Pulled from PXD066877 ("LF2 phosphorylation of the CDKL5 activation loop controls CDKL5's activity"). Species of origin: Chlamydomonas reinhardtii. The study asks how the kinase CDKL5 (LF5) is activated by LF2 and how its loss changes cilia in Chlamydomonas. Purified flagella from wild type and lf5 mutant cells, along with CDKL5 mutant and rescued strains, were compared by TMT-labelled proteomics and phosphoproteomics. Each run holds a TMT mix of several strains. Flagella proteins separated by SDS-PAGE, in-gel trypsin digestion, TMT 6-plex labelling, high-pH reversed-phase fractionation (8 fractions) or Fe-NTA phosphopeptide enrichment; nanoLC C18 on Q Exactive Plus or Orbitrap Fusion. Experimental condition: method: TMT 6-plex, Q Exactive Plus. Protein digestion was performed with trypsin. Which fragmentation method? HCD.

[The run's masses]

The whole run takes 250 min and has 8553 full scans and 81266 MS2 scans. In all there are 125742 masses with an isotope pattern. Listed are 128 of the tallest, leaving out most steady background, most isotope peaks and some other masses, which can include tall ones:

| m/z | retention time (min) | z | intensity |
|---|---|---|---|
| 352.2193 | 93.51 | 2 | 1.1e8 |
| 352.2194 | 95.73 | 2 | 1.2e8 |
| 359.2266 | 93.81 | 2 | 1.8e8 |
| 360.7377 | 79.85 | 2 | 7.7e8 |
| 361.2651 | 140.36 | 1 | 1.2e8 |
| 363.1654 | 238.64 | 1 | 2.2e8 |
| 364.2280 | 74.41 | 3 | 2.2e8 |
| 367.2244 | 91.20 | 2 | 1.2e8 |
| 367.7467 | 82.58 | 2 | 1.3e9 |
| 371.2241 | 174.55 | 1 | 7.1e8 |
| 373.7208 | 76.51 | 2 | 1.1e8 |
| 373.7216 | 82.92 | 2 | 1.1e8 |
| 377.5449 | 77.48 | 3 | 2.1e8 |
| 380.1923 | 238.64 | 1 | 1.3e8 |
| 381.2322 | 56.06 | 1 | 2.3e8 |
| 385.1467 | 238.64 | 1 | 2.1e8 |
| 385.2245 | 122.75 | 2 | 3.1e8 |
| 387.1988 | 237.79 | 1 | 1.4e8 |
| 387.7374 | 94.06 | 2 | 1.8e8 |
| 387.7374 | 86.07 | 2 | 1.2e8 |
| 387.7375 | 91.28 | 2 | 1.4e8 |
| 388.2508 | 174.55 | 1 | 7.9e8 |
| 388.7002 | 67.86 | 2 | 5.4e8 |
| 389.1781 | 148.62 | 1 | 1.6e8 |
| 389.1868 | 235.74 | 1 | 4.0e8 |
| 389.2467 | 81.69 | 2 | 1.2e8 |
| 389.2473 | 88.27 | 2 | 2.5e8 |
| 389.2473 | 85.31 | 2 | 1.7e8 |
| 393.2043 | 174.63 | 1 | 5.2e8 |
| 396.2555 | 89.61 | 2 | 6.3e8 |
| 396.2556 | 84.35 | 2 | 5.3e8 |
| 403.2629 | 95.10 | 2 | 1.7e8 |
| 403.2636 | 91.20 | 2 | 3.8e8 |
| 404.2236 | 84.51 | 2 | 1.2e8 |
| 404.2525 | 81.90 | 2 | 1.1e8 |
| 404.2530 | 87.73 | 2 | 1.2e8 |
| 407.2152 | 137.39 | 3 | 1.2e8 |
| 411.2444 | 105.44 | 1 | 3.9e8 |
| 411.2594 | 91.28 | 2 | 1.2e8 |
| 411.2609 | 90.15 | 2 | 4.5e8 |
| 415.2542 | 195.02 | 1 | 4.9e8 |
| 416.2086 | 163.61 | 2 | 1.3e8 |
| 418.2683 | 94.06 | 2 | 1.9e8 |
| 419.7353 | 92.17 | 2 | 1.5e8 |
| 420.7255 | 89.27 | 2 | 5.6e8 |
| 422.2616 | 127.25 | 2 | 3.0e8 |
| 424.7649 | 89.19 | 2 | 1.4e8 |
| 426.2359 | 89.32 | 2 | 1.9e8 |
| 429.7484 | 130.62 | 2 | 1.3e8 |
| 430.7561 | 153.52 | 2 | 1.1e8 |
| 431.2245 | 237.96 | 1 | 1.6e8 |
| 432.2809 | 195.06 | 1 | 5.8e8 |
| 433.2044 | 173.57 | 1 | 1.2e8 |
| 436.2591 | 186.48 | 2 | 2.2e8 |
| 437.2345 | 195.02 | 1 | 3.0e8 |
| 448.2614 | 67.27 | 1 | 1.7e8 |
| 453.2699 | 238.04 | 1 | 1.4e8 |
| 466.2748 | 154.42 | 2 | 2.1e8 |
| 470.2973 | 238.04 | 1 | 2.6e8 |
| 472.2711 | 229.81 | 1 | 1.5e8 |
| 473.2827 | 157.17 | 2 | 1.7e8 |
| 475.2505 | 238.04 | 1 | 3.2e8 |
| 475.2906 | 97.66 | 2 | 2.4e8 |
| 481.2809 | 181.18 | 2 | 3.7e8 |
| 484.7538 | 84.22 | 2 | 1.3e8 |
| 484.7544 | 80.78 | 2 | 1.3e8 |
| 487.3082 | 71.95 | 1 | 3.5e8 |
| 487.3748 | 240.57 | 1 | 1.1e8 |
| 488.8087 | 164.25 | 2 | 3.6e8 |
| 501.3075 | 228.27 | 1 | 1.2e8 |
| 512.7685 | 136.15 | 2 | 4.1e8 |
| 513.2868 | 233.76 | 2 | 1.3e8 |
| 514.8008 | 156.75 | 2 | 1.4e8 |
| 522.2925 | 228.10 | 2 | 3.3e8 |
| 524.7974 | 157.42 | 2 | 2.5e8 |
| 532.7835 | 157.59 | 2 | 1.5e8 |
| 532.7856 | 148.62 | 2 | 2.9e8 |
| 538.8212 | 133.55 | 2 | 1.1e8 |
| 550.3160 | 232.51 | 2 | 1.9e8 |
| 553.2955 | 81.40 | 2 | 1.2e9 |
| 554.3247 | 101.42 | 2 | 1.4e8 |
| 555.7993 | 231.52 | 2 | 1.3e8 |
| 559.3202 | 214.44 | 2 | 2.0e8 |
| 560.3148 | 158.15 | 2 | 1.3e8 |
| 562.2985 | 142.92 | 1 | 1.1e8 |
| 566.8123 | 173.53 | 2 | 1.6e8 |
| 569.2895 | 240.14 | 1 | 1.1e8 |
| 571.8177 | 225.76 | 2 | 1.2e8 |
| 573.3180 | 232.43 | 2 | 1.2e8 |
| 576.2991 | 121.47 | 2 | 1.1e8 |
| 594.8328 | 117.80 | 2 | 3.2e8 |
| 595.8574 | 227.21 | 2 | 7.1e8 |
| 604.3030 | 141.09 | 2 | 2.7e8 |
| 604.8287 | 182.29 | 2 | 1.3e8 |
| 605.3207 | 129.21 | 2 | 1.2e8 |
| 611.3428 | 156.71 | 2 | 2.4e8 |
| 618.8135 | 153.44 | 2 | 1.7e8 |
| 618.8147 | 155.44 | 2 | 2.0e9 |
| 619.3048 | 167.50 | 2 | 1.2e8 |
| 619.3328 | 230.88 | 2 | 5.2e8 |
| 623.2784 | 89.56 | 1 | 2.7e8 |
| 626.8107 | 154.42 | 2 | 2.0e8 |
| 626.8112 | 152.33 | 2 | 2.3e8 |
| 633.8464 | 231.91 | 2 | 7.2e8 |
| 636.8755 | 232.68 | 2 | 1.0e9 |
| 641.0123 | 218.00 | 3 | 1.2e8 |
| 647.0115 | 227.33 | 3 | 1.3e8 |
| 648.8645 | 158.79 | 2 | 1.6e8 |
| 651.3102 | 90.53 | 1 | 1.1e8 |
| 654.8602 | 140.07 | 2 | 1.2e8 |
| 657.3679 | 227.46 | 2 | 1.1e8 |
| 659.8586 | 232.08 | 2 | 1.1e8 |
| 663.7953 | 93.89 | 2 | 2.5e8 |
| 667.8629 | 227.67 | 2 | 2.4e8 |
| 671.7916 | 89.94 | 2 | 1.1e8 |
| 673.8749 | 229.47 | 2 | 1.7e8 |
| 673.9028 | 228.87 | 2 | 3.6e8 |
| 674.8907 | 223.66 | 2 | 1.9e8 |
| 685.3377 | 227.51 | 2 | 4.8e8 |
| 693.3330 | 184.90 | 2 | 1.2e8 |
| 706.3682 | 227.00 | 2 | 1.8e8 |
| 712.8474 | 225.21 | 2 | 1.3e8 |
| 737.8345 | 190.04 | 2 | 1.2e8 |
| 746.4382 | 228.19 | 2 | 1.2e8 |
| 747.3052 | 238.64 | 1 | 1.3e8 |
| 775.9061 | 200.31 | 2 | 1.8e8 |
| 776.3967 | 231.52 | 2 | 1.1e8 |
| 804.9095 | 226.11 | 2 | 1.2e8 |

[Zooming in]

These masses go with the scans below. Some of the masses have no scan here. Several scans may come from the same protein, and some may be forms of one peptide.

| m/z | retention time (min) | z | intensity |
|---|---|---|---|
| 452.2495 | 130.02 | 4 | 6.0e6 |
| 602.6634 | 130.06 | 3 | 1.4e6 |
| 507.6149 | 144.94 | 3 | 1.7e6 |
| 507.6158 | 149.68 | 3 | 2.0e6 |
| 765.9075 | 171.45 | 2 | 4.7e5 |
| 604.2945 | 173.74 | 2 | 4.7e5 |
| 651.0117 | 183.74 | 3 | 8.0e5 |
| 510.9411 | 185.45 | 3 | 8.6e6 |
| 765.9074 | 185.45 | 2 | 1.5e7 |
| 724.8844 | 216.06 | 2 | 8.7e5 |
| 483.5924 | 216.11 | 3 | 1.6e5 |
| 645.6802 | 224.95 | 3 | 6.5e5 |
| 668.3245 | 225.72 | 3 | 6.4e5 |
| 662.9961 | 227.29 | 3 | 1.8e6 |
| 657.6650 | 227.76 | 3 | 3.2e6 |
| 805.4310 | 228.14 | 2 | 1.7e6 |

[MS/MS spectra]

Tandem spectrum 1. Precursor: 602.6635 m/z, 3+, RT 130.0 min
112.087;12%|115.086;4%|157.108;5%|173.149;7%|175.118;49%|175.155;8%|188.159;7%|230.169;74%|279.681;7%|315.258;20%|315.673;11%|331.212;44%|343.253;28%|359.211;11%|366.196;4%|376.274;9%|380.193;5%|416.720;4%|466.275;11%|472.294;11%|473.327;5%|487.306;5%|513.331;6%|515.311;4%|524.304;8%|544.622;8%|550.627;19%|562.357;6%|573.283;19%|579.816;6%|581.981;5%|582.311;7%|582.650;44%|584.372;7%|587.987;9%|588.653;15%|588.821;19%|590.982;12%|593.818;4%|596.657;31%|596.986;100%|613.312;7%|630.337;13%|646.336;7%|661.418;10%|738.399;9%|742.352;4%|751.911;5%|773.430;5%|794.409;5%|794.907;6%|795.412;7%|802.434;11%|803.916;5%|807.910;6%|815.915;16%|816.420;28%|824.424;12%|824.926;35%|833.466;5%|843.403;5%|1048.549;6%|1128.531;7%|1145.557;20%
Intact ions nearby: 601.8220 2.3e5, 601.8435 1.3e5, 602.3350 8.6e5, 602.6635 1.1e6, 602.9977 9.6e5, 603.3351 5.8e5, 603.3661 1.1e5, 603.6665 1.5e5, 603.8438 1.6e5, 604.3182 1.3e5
Peak labels: y(1) +R (175.118) | y(3) +K(tmt)E (661.418) | y(3)++ (331.212) | y(5) +GD (833.466) | y(7)++ +TI (524.304) | y(8)++ +E (588.821) | y(9)++ +D (646.336) | b(1) +(tmt)-E (359.211) | b(2) +R (515.311) | b(3) +D (630.337) | b(3)++ (315.673) | b(4)++ +E (380.193) | b(8) (1145.557) | b(8)++ (573.283) | b(9)++ +K(tmt) (751.911) | y(1)-H2O (157.108) | y(8)-H2O++ (579.816) | b(3)-NH3 (613.312) | b(4)-NH3 (742.352) | b(5)-NH3 (843.403) | b(8)-NH3 (1128.531) | parent-H2O+++ (596.657) | parent-NH3+++ (596.986) | internal K(tmt)E (487.306) | imm(R-NH3) (112.087) | intact tag (230.169)
Candidate sequences:
  (tmt)-ERDETIGDK(tmt)ER | 0.99
From: Uncharacterized protein (CHLRE_04g217914v5, A0A2K3DTF4)

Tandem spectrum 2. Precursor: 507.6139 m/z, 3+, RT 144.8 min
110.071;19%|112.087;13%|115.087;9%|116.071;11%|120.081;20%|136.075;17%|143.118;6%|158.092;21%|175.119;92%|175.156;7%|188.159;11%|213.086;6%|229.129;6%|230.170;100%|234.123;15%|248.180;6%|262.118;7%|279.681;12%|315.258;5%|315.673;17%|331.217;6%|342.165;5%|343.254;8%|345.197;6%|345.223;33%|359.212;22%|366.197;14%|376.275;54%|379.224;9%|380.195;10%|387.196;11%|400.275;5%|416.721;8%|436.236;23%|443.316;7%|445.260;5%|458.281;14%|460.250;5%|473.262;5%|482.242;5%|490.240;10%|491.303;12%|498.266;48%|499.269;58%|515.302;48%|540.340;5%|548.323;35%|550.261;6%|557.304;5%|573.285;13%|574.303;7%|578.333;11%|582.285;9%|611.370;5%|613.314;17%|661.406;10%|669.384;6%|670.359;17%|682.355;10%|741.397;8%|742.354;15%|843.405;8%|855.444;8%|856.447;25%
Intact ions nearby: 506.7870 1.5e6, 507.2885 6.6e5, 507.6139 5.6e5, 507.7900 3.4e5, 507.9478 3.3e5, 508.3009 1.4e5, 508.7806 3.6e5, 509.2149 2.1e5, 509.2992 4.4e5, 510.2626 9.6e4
Compared with scan 1, the neutral mass is about 285.15 Da lighter. The peaks in common include scan 1's b(1), b(3)++, b(4)++ and b(8)++. Moved by the same mass: scan 1's y(3) to 376.275 (y(1) here), y(5) to 548.323 (y(3) here).
Peak labels: y(1) +K(tmt) (376.275) | y(2) +D (491.303) | y(3) +G (548.323) | y(4) +I (661.406) | b(1) +(tmt)-E (359.212) | b(3)++ +RD (315.673) | b(4)++ +E (380.195) | b(8)++ (573.285) | b(3)-NH3 (613.314) | b(4)-NH3 (742.354) | b(5)-NH3 (843.405) | a(1) (331.217) | imm(R-NH3) (112.087) | intact tag (230.170)
Candidate sequences:
  (tmt)-ERDETIGDK(tmt) | 0.99
From: Uncharacterized protein (CHLRE_04g217914v5, A0A2K3DTF4)

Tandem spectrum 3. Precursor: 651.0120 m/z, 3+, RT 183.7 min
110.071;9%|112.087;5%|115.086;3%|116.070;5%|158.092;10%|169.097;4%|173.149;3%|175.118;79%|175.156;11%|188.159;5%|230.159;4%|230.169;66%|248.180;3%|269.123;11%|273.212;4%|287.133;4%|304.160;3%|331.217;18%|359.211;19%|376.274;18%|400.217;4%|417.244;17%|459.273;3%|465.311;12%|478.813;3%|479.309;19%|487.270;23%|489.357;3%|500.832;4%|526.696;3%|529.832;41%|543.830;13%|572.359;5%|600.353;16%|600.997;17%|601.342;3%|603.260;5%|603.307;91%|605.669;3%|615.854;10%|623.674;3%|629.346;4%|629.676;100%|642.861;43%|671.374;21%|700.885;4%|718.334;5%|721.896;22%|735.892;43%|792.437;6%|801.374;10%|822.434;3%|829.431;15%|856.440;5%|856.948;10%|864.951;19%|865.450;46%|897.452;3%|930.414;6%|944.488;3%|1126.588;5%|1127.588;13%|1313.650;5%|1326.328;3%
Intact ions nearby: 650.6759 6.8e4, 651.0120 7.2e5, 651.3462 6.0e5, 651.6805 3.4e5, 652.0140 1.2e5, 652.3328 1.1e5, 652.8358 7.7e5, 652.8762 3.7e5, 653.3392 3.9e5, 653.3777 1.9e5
Peak labels: y(1) +R (175.118) | y(2) +E (304.160) | y(3) +L (417.244) | y(5) +GE (603.307) | y(6) +D (718.334) | b(1) +(tmt)-E (359.211) | b(2) +Q (487.270) | b(3) +I (600.353) | b(4)++ +K(tmt) (479.309) | b(5)++ +E (543.830) | y(1)-NH3 (158.092) | y(2)-NH3 (287.133) | y(3)-NH3 (400.217) | y(7)-CH4SO (801.374) | y(8)-CH4SO (930.414) | a(1) (331.217) | a(2) (459.273) | a(3) (572.359) | parent-CH4SO+++ (629.676) | imm(R-NH3) (112.087) | intact tag (230.169)
Candidate sequences:
  (tmt)-EQIK(tmt)EM(ox)DGELER | 0.99
From: Uncharacterized protein (CHLRE_04g217914v5, A0A2K3DTF4)

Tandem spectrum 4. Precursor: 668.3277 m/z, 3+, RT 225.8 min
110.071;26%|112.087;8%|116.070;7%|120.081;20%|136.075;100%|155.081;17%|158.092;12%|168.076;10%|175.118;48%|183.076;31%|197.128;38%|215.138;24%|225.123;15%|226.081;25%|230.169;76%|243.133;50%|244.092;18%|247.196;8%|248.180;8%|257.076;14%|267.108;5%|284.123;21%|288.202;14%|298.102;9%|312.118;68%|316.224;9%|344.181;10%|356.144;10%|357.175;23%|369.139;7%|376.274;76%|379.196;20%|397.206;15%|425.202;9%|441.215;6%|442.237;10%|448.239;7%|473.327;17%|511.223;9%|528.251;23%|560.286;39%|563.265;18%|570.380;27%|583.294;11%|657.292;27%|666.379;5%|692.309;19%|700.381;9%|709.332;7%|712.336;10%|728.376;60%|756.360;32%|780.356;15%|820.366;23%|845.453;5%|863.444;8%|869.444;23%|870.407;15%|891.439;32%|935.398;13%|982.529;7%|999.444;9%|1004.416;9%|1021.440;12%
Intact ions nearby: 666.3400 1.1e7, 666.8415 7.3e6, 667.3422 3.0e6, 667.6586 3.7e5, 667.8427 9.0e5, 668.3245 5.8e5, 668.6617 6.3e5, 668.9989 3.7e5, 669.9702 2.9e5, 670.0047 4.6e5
Peak labels: y(1) +R (175.118) | y(3) +HE (441.215) | y(4) +S (528.251) | y(5) +E (657.292) | y(6) +V (756.360) | y(7) +L (869.444) | y(8) +L (982.529) | b(1) +(tmt)-W(diox) (448.239) | b(2) +D (563.265) | b(3) +E (692.309) | b(4) +Q (820.366) | b(6) +NS (1021.440) | y(1)-NH3 (158.092) | y(4)-NH3 (511.223) | y(12)-NH3++ (712.336) | b(6)-NH3 (1004.416) | imm(H) (110.071) | imm(R-NH3) (112.087) | intact tag (230.169)
Candidate sequences:
  (tmt)-W(diox)DEQNSLLVESHER | 0.90
From: Uncharacterized protein (CHLRE_04g217914v5, A0A2K3DTF4)

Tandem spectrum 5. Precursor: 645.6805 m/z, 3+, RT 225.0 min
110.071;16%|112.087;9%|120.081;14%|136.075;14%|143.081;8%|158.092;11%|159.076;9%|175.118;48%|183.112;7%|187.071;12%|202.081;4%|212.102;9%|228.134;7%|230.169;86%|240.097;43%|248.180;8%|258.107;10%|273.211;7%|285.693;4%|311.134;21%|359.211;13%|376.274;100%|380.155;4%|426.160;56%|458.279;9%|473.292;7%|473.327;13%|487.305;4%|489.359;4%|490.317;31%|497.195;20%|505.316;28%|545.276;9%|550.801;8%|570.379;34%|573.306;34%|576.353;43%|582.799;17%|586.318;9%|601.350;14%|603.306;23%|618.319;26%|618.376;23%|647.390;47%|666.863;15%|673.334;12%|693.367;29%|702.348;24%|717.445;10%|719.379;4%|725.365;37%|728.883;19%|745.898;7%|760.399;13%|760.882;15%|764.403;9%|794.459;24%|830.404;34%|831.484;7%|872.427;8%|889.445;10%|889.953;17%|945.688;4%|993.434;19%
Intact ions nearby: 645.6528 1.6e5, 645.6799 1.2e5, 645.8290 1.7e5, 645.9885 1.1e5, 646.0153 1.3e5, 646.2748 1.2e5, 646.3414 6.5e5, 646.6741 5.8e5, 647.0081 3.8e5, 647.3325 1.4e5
Relative to scan 3, this peptide measures about 15.99 Da lighter. Shared peaks include that scan's b(1), y(1) and y(5).
Peak labels: y(1) +R (175.118) | y(5) (603.306) | b(1) +(tmt)-E (359.211) | b(7)++ (666.863) | y(1)-NH3 (158.092) | imm(R-NH3) (112.087) | intact tag (230.169)
Candidate sequences:
  (tmt)-EQIK(tmt)EMDGELER | 0.80
  (tmt)-DEIERMVQEAEK(tmt) | 0.05
From: Uncharacterized protein (CHLRE_04g217914v5, A0A2K3DTF4), if the peptide is right

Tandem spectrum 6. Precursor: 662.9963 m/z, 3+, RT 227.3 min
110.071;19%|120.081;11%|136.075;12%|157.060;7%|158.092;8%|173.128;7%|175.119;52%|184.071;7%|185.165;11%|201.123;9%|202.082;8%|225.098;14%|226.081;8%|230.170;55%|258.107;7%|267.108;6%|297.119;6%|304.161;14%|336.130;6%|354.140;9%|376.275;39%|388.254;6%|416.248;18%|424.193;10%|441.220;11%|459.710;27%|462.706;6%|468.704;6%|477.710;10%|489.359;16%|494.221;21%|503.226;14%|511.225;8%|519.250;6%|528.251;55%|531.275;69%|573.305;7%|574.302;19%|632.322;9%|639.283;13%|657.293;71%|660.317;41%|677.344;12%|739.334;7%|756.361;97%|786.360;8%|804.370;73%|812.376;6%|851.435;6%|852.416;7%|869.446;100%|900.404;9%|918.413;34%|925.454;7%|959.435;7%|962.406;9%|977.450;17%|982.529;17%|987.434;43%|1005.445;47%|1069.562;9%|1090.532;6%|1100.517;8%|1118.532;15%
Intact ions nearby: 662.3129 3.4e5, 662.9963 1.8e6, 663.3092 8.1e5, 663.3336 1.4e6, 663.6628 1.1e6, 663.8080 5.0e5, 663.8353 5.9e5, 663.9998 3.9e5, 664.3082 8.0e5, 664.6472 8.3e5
Peak labels: nothing assigned
Candidate sequences: not identified

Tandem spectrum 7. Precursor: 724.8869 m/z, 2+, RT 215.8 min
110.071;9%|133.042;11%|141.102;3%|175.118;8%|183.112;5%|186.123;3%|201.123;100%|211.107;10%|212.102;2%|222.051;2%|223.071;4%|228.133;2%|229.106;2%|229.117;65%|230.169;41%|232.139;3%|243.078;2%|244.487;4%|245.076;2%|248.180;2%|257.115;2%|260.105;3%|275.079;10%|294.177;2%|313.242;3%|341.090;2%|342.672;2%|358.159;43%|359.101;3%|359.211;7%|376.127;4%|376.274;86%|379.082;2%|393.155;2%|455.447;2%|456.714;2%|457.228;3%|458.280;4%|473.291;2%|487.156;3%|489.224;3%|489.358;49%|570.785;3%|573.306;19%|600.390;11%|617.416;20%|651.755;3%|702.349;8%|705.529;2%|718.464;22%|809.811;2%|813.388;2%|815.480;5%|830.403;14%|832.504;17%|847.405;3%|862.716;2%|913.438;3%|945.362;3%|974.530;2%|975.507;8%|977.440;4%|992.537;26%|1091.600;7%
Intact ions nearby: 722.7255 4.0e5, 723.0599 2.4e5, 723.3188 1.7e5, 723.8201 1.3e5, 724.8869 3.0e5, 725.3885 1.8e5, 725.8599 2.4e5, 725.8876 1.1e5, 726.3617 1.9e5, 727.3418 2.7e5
Peak labels: y(1) +K(tmt) (376.274) | y(2) +I (489.358) | y(3) +Q (617.416) | y(4) +T (718.464) | y(5) +N (832.504) | y(6) +C(cam) (992.537) | y(7) +V (1091.600) | b(2) +DI (229.117) | b(3) +E (358.159) | b(4) +V (457.228) | y(3)-NH3 (600.390) | y(5)-NH3 (815.480) | y(6)-H2O (974.530) | y(6)-NH3 (975.507) | b(2)-H2O (211.107) | a(2) (201.123) | internal VC(cam) (260.105) | internal C(cam)N (275.079) | internal C(cam)NT (376.127) | imm(C(cam)) (133.042) | intact tag (230.169)
Candidate sequences:
  DIEVC(cam)NTQIK(tmt) | 0.99
From: Uncharacterized protein (CHLRE_04g217914v5, A0A2K3DTF4)

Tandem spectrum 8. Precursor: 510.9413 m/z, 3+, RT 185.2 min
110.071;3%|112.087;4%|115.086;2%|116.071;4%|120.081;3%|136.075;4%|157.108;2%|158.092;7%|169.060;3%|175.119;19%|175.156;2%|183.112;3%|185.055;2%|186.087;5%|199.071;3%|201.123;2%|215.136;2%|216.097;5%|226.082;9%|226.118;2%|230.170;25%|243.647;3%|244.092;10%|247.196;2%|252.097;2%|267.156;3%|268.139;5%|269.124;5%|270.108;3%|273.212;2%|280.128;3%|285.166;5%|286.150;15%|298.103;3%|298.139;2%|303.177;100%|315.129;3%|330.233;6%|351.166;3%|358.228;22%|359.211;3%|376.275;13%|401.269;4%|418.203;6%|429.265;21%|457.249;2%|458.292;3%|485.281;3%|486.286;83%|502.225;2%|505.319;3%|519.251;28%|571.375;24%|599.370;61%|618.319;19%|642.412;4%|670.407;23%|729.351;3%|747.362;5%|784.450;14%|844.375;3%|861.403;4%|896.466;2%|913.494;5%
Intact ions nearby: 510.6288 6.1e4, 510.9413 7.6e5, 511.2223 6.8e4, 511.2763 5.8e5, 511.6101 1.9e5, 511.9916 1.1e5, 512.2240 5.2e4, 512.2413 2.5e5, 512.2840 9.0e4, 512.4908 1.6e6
Peak labels: y(1) +R (175.119) | y(2) +Q (303.177) | y(3) +D (418.203) | y(4) +T (519.251) | y(5) +V (618.319) | y(6) +E (747.362) | y(7) +N (861.403) | b(1) +(tmt)-Q (358.228) | b(2) +A (429.265) | b(3) +G (486.286) | b(4) +L (599.370) | b(5) +A (670.407) | b(6) +N (784.450) | b(7) +E (913.494) | y(1)-H2O (157.108) | y(1)-NH3 (158.092) | y(2)-H2O (285.166) | y(2)-NH3 (286.150) | y(4)-NH3 (502.225) | y(6)-H2O (729.351) | y(7)-NH3 (844.375) | b(7)-NH3 (896.466) | a(1) (330.233) | a(2) (401.269) | a(3) (458.292) | a(4) (571.375) | a(5) (642.412) | internal VT-H2O (183.112) | internal AN (186.087) | internal VT (201.123) | internal NE-CO (216.097) | internal NE-H2O (226.082) | internal NE (244.092) | internal ANE (315.129) | imm(R-NH3) (112.087) | intact tag (230.170)
Candidate sequences:
  (tmt)-QAGLANEVTDQR | 0.99
From: Uncharacterized protein (CHLRE_04g217914v5, A0A2K3DTF4)

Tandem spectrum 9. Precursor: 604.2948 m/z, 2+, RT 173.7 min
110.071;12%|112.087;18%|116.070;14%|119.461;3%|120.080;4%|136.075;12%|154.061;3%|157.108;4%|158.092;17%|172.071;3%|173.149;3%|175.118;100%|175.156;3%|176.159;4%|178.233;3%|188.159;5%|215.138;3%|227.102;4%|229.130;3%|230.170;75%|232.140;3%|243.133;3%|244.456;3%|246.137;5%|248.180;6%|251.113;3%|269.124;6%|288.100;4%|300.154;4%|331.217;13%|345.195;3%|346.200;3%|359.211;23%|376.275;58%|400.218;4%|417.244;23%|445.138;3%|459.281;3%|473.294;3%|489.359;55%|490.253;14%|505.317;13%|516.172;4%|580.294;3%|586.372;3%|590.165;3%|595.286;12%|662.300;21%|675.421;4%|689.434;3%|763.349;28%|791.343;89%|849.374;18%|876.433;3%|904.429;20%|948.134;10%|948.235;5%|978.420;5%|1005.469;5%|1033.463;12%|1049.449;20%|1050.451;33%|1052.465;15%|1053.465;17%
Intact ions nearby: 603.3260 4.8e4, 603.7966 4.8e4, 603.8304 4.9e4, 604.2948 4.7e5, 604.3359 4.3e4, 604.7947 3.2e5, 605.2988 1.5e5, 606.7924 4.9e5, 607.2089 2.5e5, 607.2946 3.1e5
Compared with scan 3, this peptide measures about 743.44 Da lighter. Shared peaks include that scan's b(1), y(1) and y(3).
Peak labels: y(1) +R (175.118) | y(3) +LE (417.244) | y(7) (849.374) | b(1) +(tmt)-E (359.211) | b(2) +M (490.253) | b(4) +DG (662.300) | b(5) +E (791.343) | b(6) +L (904.429) | b(7) +E (1033.463) | y(1)-H2O (157.108) | y(1)-NH3 (158.092) | y(3)-NH3 (400.218) | a(1) (331.217) | a(5) (763.349) | a(6) (876.433) | a(7) (1005.469) | parent-H2O++ (595.286) | internal EL-CO (215.138) | internal EL (243.133) | internal GEL (300.154) | imm(R-NH3) (112.087) | intact tag (230.170)
Candidate sequences:
  (tmt)-EMDGELER | 0.60
From: Uncharacterized protein (CHLRE_04g217914v5, A0A2K3DTF4), if the peptide is right

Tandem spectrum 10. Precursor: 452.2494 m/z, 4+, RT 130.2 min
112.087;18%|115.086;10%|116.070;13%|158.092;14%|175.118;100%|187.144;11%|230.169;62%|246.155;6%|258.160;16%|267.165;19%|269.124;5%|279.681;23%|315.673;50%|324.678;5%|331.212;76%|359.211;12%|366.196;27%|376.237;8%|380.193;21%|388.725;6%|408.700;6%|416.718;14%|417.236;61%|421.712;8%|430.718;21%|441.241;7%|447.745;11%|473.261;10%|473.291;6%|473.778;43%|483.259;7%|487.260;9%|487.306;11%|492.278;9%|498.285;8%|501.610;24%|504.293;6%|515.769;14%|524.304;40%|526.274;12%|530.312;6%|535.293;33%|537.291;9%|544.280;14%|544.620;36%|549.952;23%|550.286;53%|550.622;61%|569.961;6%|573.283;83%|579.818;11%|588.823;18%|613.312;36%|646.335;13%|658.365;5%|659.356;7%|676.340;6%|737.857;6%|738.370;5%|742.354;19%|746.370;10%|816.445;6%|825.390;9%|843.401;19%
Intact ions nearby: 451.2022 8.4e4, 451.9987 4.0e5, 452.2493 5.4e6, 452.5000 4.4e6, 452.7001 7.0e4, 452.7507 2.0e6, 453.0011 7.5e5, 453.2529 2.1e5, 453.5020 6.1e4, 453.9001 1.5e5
The same neutral mass as scan 1, in a different charge state and at about the same time. Recurring here: that scan's b(3)++, b(4)++, b(8)++, y(1), y(3)++, y(7)++, y(8)++ and y(9)++.
Peak labels: y(1) +R (175.118) | y(3)++ +K(tmt)E (331.212) | y(4)++ +D (388.725) | y(5)++ +G (417.236) | y(6)++ +I (473.778) | y(7)++ +T (524.304) | y(8)++ +E (588.823) | y(9)++ +D (646.335) | y(10)+++ +R (483.259) | b(1) +(tmt)-E (359.211) | b(2)++ +R (258.160) | b(3)++ +D (315.673) | b(4)++ +E (380.193) | b(5)++ +T (430.718) | b(6)++ +I (487.260) | b(7)++ +G (515.769) | b(8)++ +D (573.283) | b(9)+++ +K(tmt) (501.610) | b(10)+++ +E (544.620) | y(1)-NH3 (158.092) | y(8)-H2O++ (579.818) | b(2)-NH3 (498.285) | b(3)-NH3 (613.312) | b(4)-NH3 (742.354) | b(5)-NH3 (843.401) | b(5)-H2O++ (421.712) | parent-H2O++++ (447.745) | internal DK(tmt) (473.291) | internal K(tmt)E (487.306) | internal GDK(tmt) (530.312) | internal GDK(tmt)E (659.356) | imm(R-NH3) (112.087) | intact tag (230.169)
Candidate sequences:
  (tmt)-ERDETIGDK(tmt)ER | 0.99
From: Uncharacterized protein (CHLRE_04g217914v5, A0A2K3DTF4)

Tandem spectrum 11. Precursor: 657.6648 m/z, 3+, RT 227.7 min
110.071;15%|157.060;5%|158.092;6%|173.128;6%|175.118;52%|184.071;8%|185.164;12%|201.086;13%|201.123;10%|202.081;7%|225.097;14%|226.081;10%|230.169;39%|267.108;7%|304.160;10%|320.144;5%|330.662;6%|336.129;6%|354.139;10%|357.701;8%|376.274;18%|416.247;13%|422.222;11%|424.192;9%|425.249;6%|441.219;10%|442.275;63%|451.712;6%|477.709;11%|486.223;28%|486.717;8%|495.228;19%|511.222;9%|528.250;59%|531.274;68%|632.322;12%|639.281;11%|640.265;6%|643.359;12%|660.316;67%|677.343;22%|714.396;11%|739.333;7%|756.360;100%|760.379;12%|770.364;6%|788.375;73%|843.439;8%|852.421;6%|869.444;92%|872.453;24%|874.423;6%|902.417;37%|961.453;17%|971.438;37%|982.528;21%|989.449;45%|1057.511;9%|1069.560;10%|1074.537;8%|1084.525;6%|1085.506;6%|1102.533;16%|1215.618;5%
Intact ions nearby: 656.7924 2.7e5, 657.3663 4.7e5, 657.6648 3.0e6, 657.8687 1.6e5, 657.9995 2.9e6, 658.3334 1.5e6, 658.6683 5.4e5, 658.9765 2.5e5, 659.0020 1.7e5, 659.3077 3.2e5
Relative to scan 4, this peptide measures about 31.99 Da lighter. Recurring here: scan 4's y(1), y(3), y(4), y(6), y(7) and y(8). Shifted by that mass: that scan's b(1) to 416.247, b(2) to 531.274, b(3) to 660.316, b(4) to 788.375, b(6) to 989.449.
Peak labels: y(1) +R (175.118) | y(2) +E (304.160) | y(3) +H (441.219) | y(4) +S (528.250) | y(6) +VE (756.360) | y(7) +L (869.444) | y(8) +L (982.528) | y(9) +S (1069.560) | b(1) +(tmt)-W (416.247) | b(2) +D (531.274) | b(3) +E (660.316) | b(4) +Q (788.375) | b(5) +N (902.417) | b(6) +S (989.449) | b(7) +L (1102.533) | b(8) +L (1215.618) | y(1)-NH3 (158.092) | y(3)-NH3 (424.192) | y(4)-NH3 (511.222) | y(5)-H2O (639.281) | y(5)-NH3 (640.265) | y(5)-H2O++ (320.144) | y(6)-NH3 (739.333) | y(7)-NH3 (852.421) | b(4)-H2O (770.364) | b(6)-H2O (971.438) | b(7)-H2O (1084.525) | b(7)-NH3 (1085.506) | a(3) (632.322) | a(4) (760.379) | a(5) (874.423) | a(6) (961.453) | a(7) (1074.537) | internal SL-CO (173.128) | internal NS-H2O (184.071) | internal SL (201.123) | internal NS (202.081) | internal SH (225.097) | internal HE (267.108) | internal ESH-H2O (336.129) | internal ESH (354.139) | imm(H) (110.071) | intact tag (230.169)
Candidate sequences:
  (tmt)-WDEQNSLLVESHER | 0.99
From: Uncharacterized protein (CHLRE_04g217914v5, A0A2K3DTF4)

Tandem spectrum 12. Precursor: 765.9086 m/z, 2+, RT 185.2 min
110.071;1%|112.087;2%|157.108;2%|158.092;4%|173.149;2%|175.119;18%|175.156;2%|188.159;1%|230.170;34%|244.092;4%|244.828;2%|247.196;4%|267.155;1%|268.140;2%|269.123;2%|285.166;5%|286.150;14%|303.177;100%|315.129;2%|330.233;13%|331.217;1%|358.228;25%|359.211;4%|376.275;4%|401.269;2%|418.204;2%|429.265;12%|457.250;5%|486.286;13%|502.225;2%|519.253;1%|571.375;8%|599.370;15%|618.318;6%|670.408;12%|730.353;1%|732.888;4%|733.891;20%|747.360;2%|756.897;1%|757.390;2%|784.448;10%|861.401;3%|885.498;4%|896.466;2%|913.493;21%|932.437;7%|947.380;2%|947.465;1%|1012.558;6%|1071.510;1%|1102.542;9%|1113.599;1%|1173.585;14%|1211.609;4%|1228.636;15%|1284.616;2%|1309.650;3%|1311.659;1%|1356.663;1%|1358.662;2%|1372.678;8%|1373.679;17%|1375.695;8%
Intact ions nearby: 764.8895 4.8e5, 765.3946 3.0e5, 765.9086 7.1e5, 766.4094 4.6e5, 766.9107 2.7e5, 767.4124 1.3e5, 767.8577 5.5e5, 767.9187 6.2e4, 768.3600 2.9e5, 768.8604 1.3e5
The same neutral mass as scan 8, at another charge and at about the same time. Shared peaks include scan 8's b(7), y(1), y(2), y(3), y(4), y(5), y(6) and y(7).
Peak labels: y(1) +R (175.119) | y(2) +Q (303.177) | y(3) +D (418.204) | y(4) +T (519.253) | y(5) +V (618.318) | y(6) +E (747.360) | y(7) +N (861.401) | y(8) +A (932.437) | y(10) +GL (1102.542) | y(11) +A (1173.585) | b(1) +(tmt)-Q (358.228) | b(2) +A (429.265) | b(3) +G (486.286) | b(4) +L (599.370) | b(5) +A (670.408) | b(6) +N (784.448) | b(7) +E (913.493) | b(8) +V (1012.558) | b(9) +T (1113.599) | b(10) +D (1228.636) | y(1)-H2O (157.108) | y(1)-NH3 (158.092) | y(2)-H2O (285.166) | y(2)-NH3 (286.150) | y(4)-NH3 (502.225) | b(7)-NH3 (896.466) | b(10)-NH3 (1211.609) | a(1) (330.233) | a(2) (401.269) | a(4) (571.375) | a(7) (885.498) | parent-H2O++ (756.897) | parent-NH3++ (757.390) | internal NE (244.092) | internal ANE (315.129) | imm(R-NH3) (112.087) | intact tag (230.170)
Candidate sequences:
  (tmt)-QAGLANEVTDQR | 0.99
From: Uncharacterized protein (CHLRE_04g217914v5, A0A2K3DTF4)

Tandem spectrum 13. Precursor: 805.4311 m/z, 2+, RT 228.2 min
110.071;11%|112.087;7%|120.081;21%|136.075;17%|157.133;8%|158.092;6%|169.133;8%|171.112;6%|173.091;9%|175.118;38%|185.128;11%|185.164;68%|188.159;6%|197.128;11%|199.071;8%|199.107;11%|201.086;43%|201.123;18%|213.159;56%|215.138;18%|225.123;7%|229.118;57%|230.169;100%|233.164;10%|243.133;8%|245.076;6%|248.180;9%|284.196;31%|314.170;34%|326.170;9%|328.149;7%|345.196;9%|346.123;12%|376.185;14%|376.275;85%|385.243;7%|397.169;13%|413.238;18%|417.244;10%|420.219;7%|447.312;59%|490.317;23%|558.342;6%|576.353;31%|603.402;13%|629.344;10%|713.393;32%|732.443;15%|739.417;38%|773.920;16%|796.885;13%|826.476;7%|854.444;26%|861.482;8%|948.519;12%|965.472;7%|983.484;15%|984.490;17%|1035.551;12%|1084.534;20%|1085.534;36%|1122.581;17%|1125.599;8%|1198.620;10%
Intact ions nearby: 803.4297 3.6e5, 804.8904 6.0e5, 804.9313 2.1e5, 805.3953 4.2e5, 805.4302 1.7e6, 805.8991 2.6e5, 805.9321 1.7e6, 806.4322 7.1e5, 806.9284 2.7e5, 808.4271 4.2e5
Peak labels: y(1) +K(tmt) (376.275) | y(2) +A (447.312) | y(3) +E (576.353) | y(4) +Y (739.417) | y(5) +D (854.444) | y(6) +E (983.484) | y(7) +T (1084.534) | b(2) +VI (213.159) | b(3) +A (284.196) | b(4) +E (413.238) | y(3)-H2O (558.342) | y(6)-H2O (965.472) | a(2) (185.164) | a(4) (385.243) | internal IAE (314.170) | internal TED (346.123) | imm(Y) (136.075) | intact tag (230.169) | y(6) M+1 (984.490)
Candidate sequences:
  VIAELTEDYEAK(tmt) | 0.99
From: Uncharacterized protein (CHLRE_04g217914v5, A0A2K3DTF4)

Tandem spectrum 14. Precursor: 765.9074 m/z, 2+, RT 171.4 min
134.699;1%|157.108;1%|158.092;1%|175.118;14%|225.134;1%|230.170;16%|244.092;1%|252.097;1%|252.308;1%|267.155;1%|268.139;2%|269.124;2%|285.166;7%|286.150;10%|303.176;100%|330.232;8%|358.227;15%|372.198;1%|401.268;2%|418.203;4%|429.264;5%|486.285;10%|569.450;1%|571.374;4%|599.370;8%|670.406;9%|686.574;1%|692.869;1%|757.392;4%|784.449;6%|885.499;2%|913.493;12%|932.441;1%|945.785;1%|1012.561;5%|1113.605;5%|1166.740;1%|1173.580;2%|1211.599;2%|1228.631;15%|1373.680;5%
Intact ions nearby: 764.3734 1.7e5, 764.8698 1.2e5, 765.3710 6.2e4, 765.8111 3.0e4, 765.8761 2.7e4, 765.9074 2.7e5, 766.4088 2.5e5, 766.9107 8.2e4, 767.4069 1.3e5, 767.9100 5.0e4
The same neutral mass as scan 8, in a different charge state, but 14 min earlier. The peaks in common include that scan's b(3), b(4), b(5), b(6), b(7), y(1), y(2) and y(3).
Peak labels: y(1) +R (175.118) | y(2) +Q (303.176) | y(3) +D (418.203) | y(8) (932.441) | y(11) +AGL (1173.580) | b(1) +(tmt)-Q (358.227) | b(2) +A (429.264) | b(3) +G (486.285) | b(4) +L (599.370) | b(5) +A (670.406) | b(6) +N (784.449) | b(7) +E (913.493) | b(8) +V (1012.561) | b(9) +T (1113.605) | b(10) +D (1228.631) | y(1)-H2O (157.108) | y(1)-NH3 (158.092) | y(2)-H2O (285.166) | y(2)-NH3 (286.150) | b(10)-NH3 (1211.599) | a(1) (330.232) | a(2) (401.268) | a(4) (571.374) | a(7) (885.499) | parent-NH3++ (757.392) | internal NE (244.092) | intact tag (230.170)
Candidate sequences:
  (tmt)-QAGLANEVTDQR | 0.99
From: Uncharacterized protein (CHLRE_04g217914v5, A0A2K3DTF4)

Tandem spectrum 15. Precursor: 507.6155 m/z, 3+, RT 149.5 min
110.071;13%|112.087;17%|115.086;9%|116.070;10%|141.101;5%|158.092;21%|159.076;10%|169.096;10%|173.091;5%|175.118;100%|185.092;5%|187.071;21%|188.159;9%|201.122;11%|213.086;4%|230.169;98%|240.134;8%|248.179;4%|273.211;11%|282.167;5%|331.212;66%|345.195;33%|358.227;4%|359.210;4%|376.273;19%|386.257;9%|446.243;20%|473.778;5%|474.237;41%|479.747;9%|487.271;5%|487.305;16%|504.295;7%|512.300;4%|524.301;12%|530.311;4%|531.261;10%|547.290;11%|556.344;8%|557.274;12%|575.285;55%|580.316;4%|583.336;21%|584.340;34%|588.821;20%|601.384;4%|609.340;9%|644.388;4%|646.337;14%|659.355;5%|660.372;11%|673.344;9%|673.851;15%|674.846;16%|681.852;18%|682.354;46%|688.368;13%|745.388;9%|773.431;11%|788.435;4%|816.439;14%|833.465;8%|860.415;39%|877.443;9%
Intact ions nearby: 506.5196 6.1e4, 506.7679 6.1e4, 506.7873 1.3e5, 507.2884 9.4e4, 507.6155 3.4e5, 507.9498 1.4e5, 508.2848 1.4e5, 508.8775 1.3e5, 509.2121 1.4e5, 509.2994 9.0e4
Against scan 10, this peptide measures about 285.14 Da lighter. The peaks in common include that scan's y(1), y(3)++, y(6)++, y(7)++ and y(8)++.
Peak labels: y(1) +R (175.118) | y(3)++ +K(tmt)E (331.212) | y(5) +GD (833.465) | y(6)++ +I (473.778) | y(7)++ +T (524.301) | y(8)++ +E (588.821) | b(1) +(tmt)-D (345.195) | b(2) +E (474.237) | b(3) +T (575.285) | b(4) +I (688.368) | b(5) +G (745.388) | b(6) +D (860.415) | b(7)++ +K(tmt) (609.340) | y(1)-NH3 (158.092) | y(3)-NH3 (644.388) | y(5)-NH3 (816.439) | b(3)-H2O (557.274) | a(2) (446.243) | a(3) (547.290) | a(4) (660.372) | internal K(tmt)E (487.305) | internal GDK(tmt) (530.311) | internal GDK(tmt)E (659.355) | imm(R-NH3) (112.087) | intact tag (230.169)
Candidate sequences:
  (tmt)-DETIGDK(tmt)ER | 0.99
From: Uncharacterized protein (CHLRE_04g217914v5, A0A2K3DTF4)

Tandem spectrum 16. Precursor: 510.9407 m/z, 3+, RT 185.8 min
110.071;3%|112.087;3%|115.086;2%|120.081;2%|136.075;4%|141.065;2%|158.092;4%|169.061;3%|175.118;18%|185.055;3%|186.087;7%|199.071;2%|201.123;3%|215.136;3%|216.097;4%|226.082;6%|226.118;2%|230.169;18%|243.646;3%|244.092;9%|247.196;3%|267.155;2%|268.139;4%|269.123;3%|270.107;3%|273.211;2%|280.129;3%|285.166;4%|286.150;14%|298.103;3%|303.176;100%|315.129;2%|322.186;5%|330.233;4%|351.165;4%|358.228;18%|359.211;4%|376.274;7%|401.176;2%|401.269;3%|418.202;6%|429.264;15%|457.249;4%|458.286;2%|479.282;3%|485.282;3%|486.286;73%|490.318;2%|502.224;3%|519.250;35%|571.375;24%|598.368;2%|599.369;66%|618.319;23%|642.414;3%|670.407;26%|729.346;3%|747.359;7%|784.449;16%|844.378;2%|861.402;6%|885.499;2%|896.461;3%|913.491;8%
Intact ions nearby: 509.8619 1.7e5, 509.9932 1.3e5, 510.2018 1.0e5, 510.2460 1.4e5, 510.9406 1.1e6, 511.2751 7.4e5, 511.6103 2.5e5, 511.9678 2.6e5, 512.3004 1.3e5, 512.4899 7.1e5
The same neutral mass as scan 14, at another charge, but 14 min later. Shared peaks include scan 14's b(3), b(4), b(5), b(6), b(7), y(1), y(2) and y(3).
Peak labels: y(1) +R (175.118) | y(2) +Q (303.176) | y(3) +D (418.202) | y(4) +T (519.250) | y(5) +V (618.319) | y(6) +E (747.359) | y(7) +N (861.402) | b(1) +(tmt)-Q (358.228) | b(2) +A (429.264) | b(3) +G (486.286) | b(4) +L (599.369) | b(5) +A (670.407) | b(6) +N (784.449) | b(7) +E (913.491) | y(1)-NH3 (158.092) | y(2)-H2O (285.166) | y(2)-NH3 (286.150) | y(3)-NH3 (401.176) | y(4)-NH3 (502.224) | y(6)-H2O (729.346) | y(7)-NH3 (844.378) | b(7)-NH3 (896.461) | a(1) (330.233) | a(2) (401.269) | a(3) (458.286) | a(4) (571.375) | a(5) (642.414) | a(7) (885.499) | internal AN (186.087) | internal VT (201.123) | internal NE-CO (216.097) | internal NE-H2O (226.082) | internal NE (244.092) | internal ANE (315.129) | imm(R-NH3) (112.087) | intact tag (230.169)
Candidate sequences:
  (tmt)-QAGLANEVTDQR | 0.99
From: Uncharacterized protein (CHLRE_04g217914v5, A0A2K3DTF4)

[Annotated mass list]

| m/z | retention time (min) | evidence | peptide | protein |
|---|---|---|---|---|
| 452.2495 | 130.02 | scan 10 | (tmt)-ERDETIGDK(tmt)ER | Uncharacterized protein (A0A2K3DTF4) |
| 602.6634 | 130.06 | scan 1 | (tmt)-ERDETIGDK(tmt)ER | Uncharacterized protein (A0A2K3DTF4) |
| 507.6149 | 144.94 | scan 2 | (tmt)-ERDETIGDK(tmt) | Uncharacterized protein (A0A2K3DTF4) |
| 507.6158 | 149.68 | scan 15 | (tmt)-DETIGDK(tmt)ER | Uncharacterized protein (A0A2K3DTF4) |
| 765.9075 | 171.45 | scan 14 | (tmt)-QAGLANEVTDQR | Uncharacterized protein (A0A2K3DTF4) |
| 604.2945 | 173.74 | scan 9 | (tmt)-EMDGELER (uncertain) | Uncharacterized protein (A0A2K3DTF4), if the peptide is right |
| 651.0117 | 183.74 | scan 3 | (tmt)-EQIK(tmt)EM(ox)DGELER | Uncharacterized protein (A0A2K3DTF4) |
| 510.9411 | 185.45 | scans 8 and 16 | (tmt)-QAGLANEVTDQR | Uncharacterized protein (A0A2K3DTF4) |
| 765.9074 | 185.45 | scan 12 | (tmt)-QAGLANEVTDQR | Uncharacterized protein (A0A2K3DTF4) |
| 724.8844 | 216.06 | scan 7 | DIEVC(cam)NTQIK(tmt) | Uncharacterized protein (A0A2K3DTF4) |
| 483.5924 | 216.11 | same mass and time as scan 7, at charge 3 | DIEVC(cam)NTQIK(tmt) | Uncharacterized protein (A0A2K3DTF4) |
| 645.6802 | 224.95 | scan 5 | (tmt)-EQIK(tmt)EMDGELER (uncertain) | Uncharacterized protein (A0A2K3DTF4), if the peptide is right |
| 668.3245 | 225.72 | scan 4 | (tmt)-W(diox)DEQNSLLVESHER | Uncharacterized protein (A0A2K3DTF4) |
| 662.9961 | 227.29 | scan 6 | unassigned | - |
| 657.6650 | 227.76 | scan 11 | (tmt)-WDEQNSLLVESHER | Uncharacterized protein (A0A2K3DTF4) |
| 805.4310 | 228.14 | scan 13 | VIAELTEDYEAK(tmt) | Uncharacterized protein (A0A2K3DTF4) |

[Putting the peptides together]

- Scans 1, 2, 3, 4, 7, 8, 10, 11, 12, 13, 14, 15 and 16: 8 peptides of Uncharacterized protein (CHLRE_04g217914v5, A0A2K3DTF4). These scans cover residues 767-792, 877-886, 915-925, 967-978 and 997-1008 of its 1316 residues. Scans 5 and 9 may belong here too.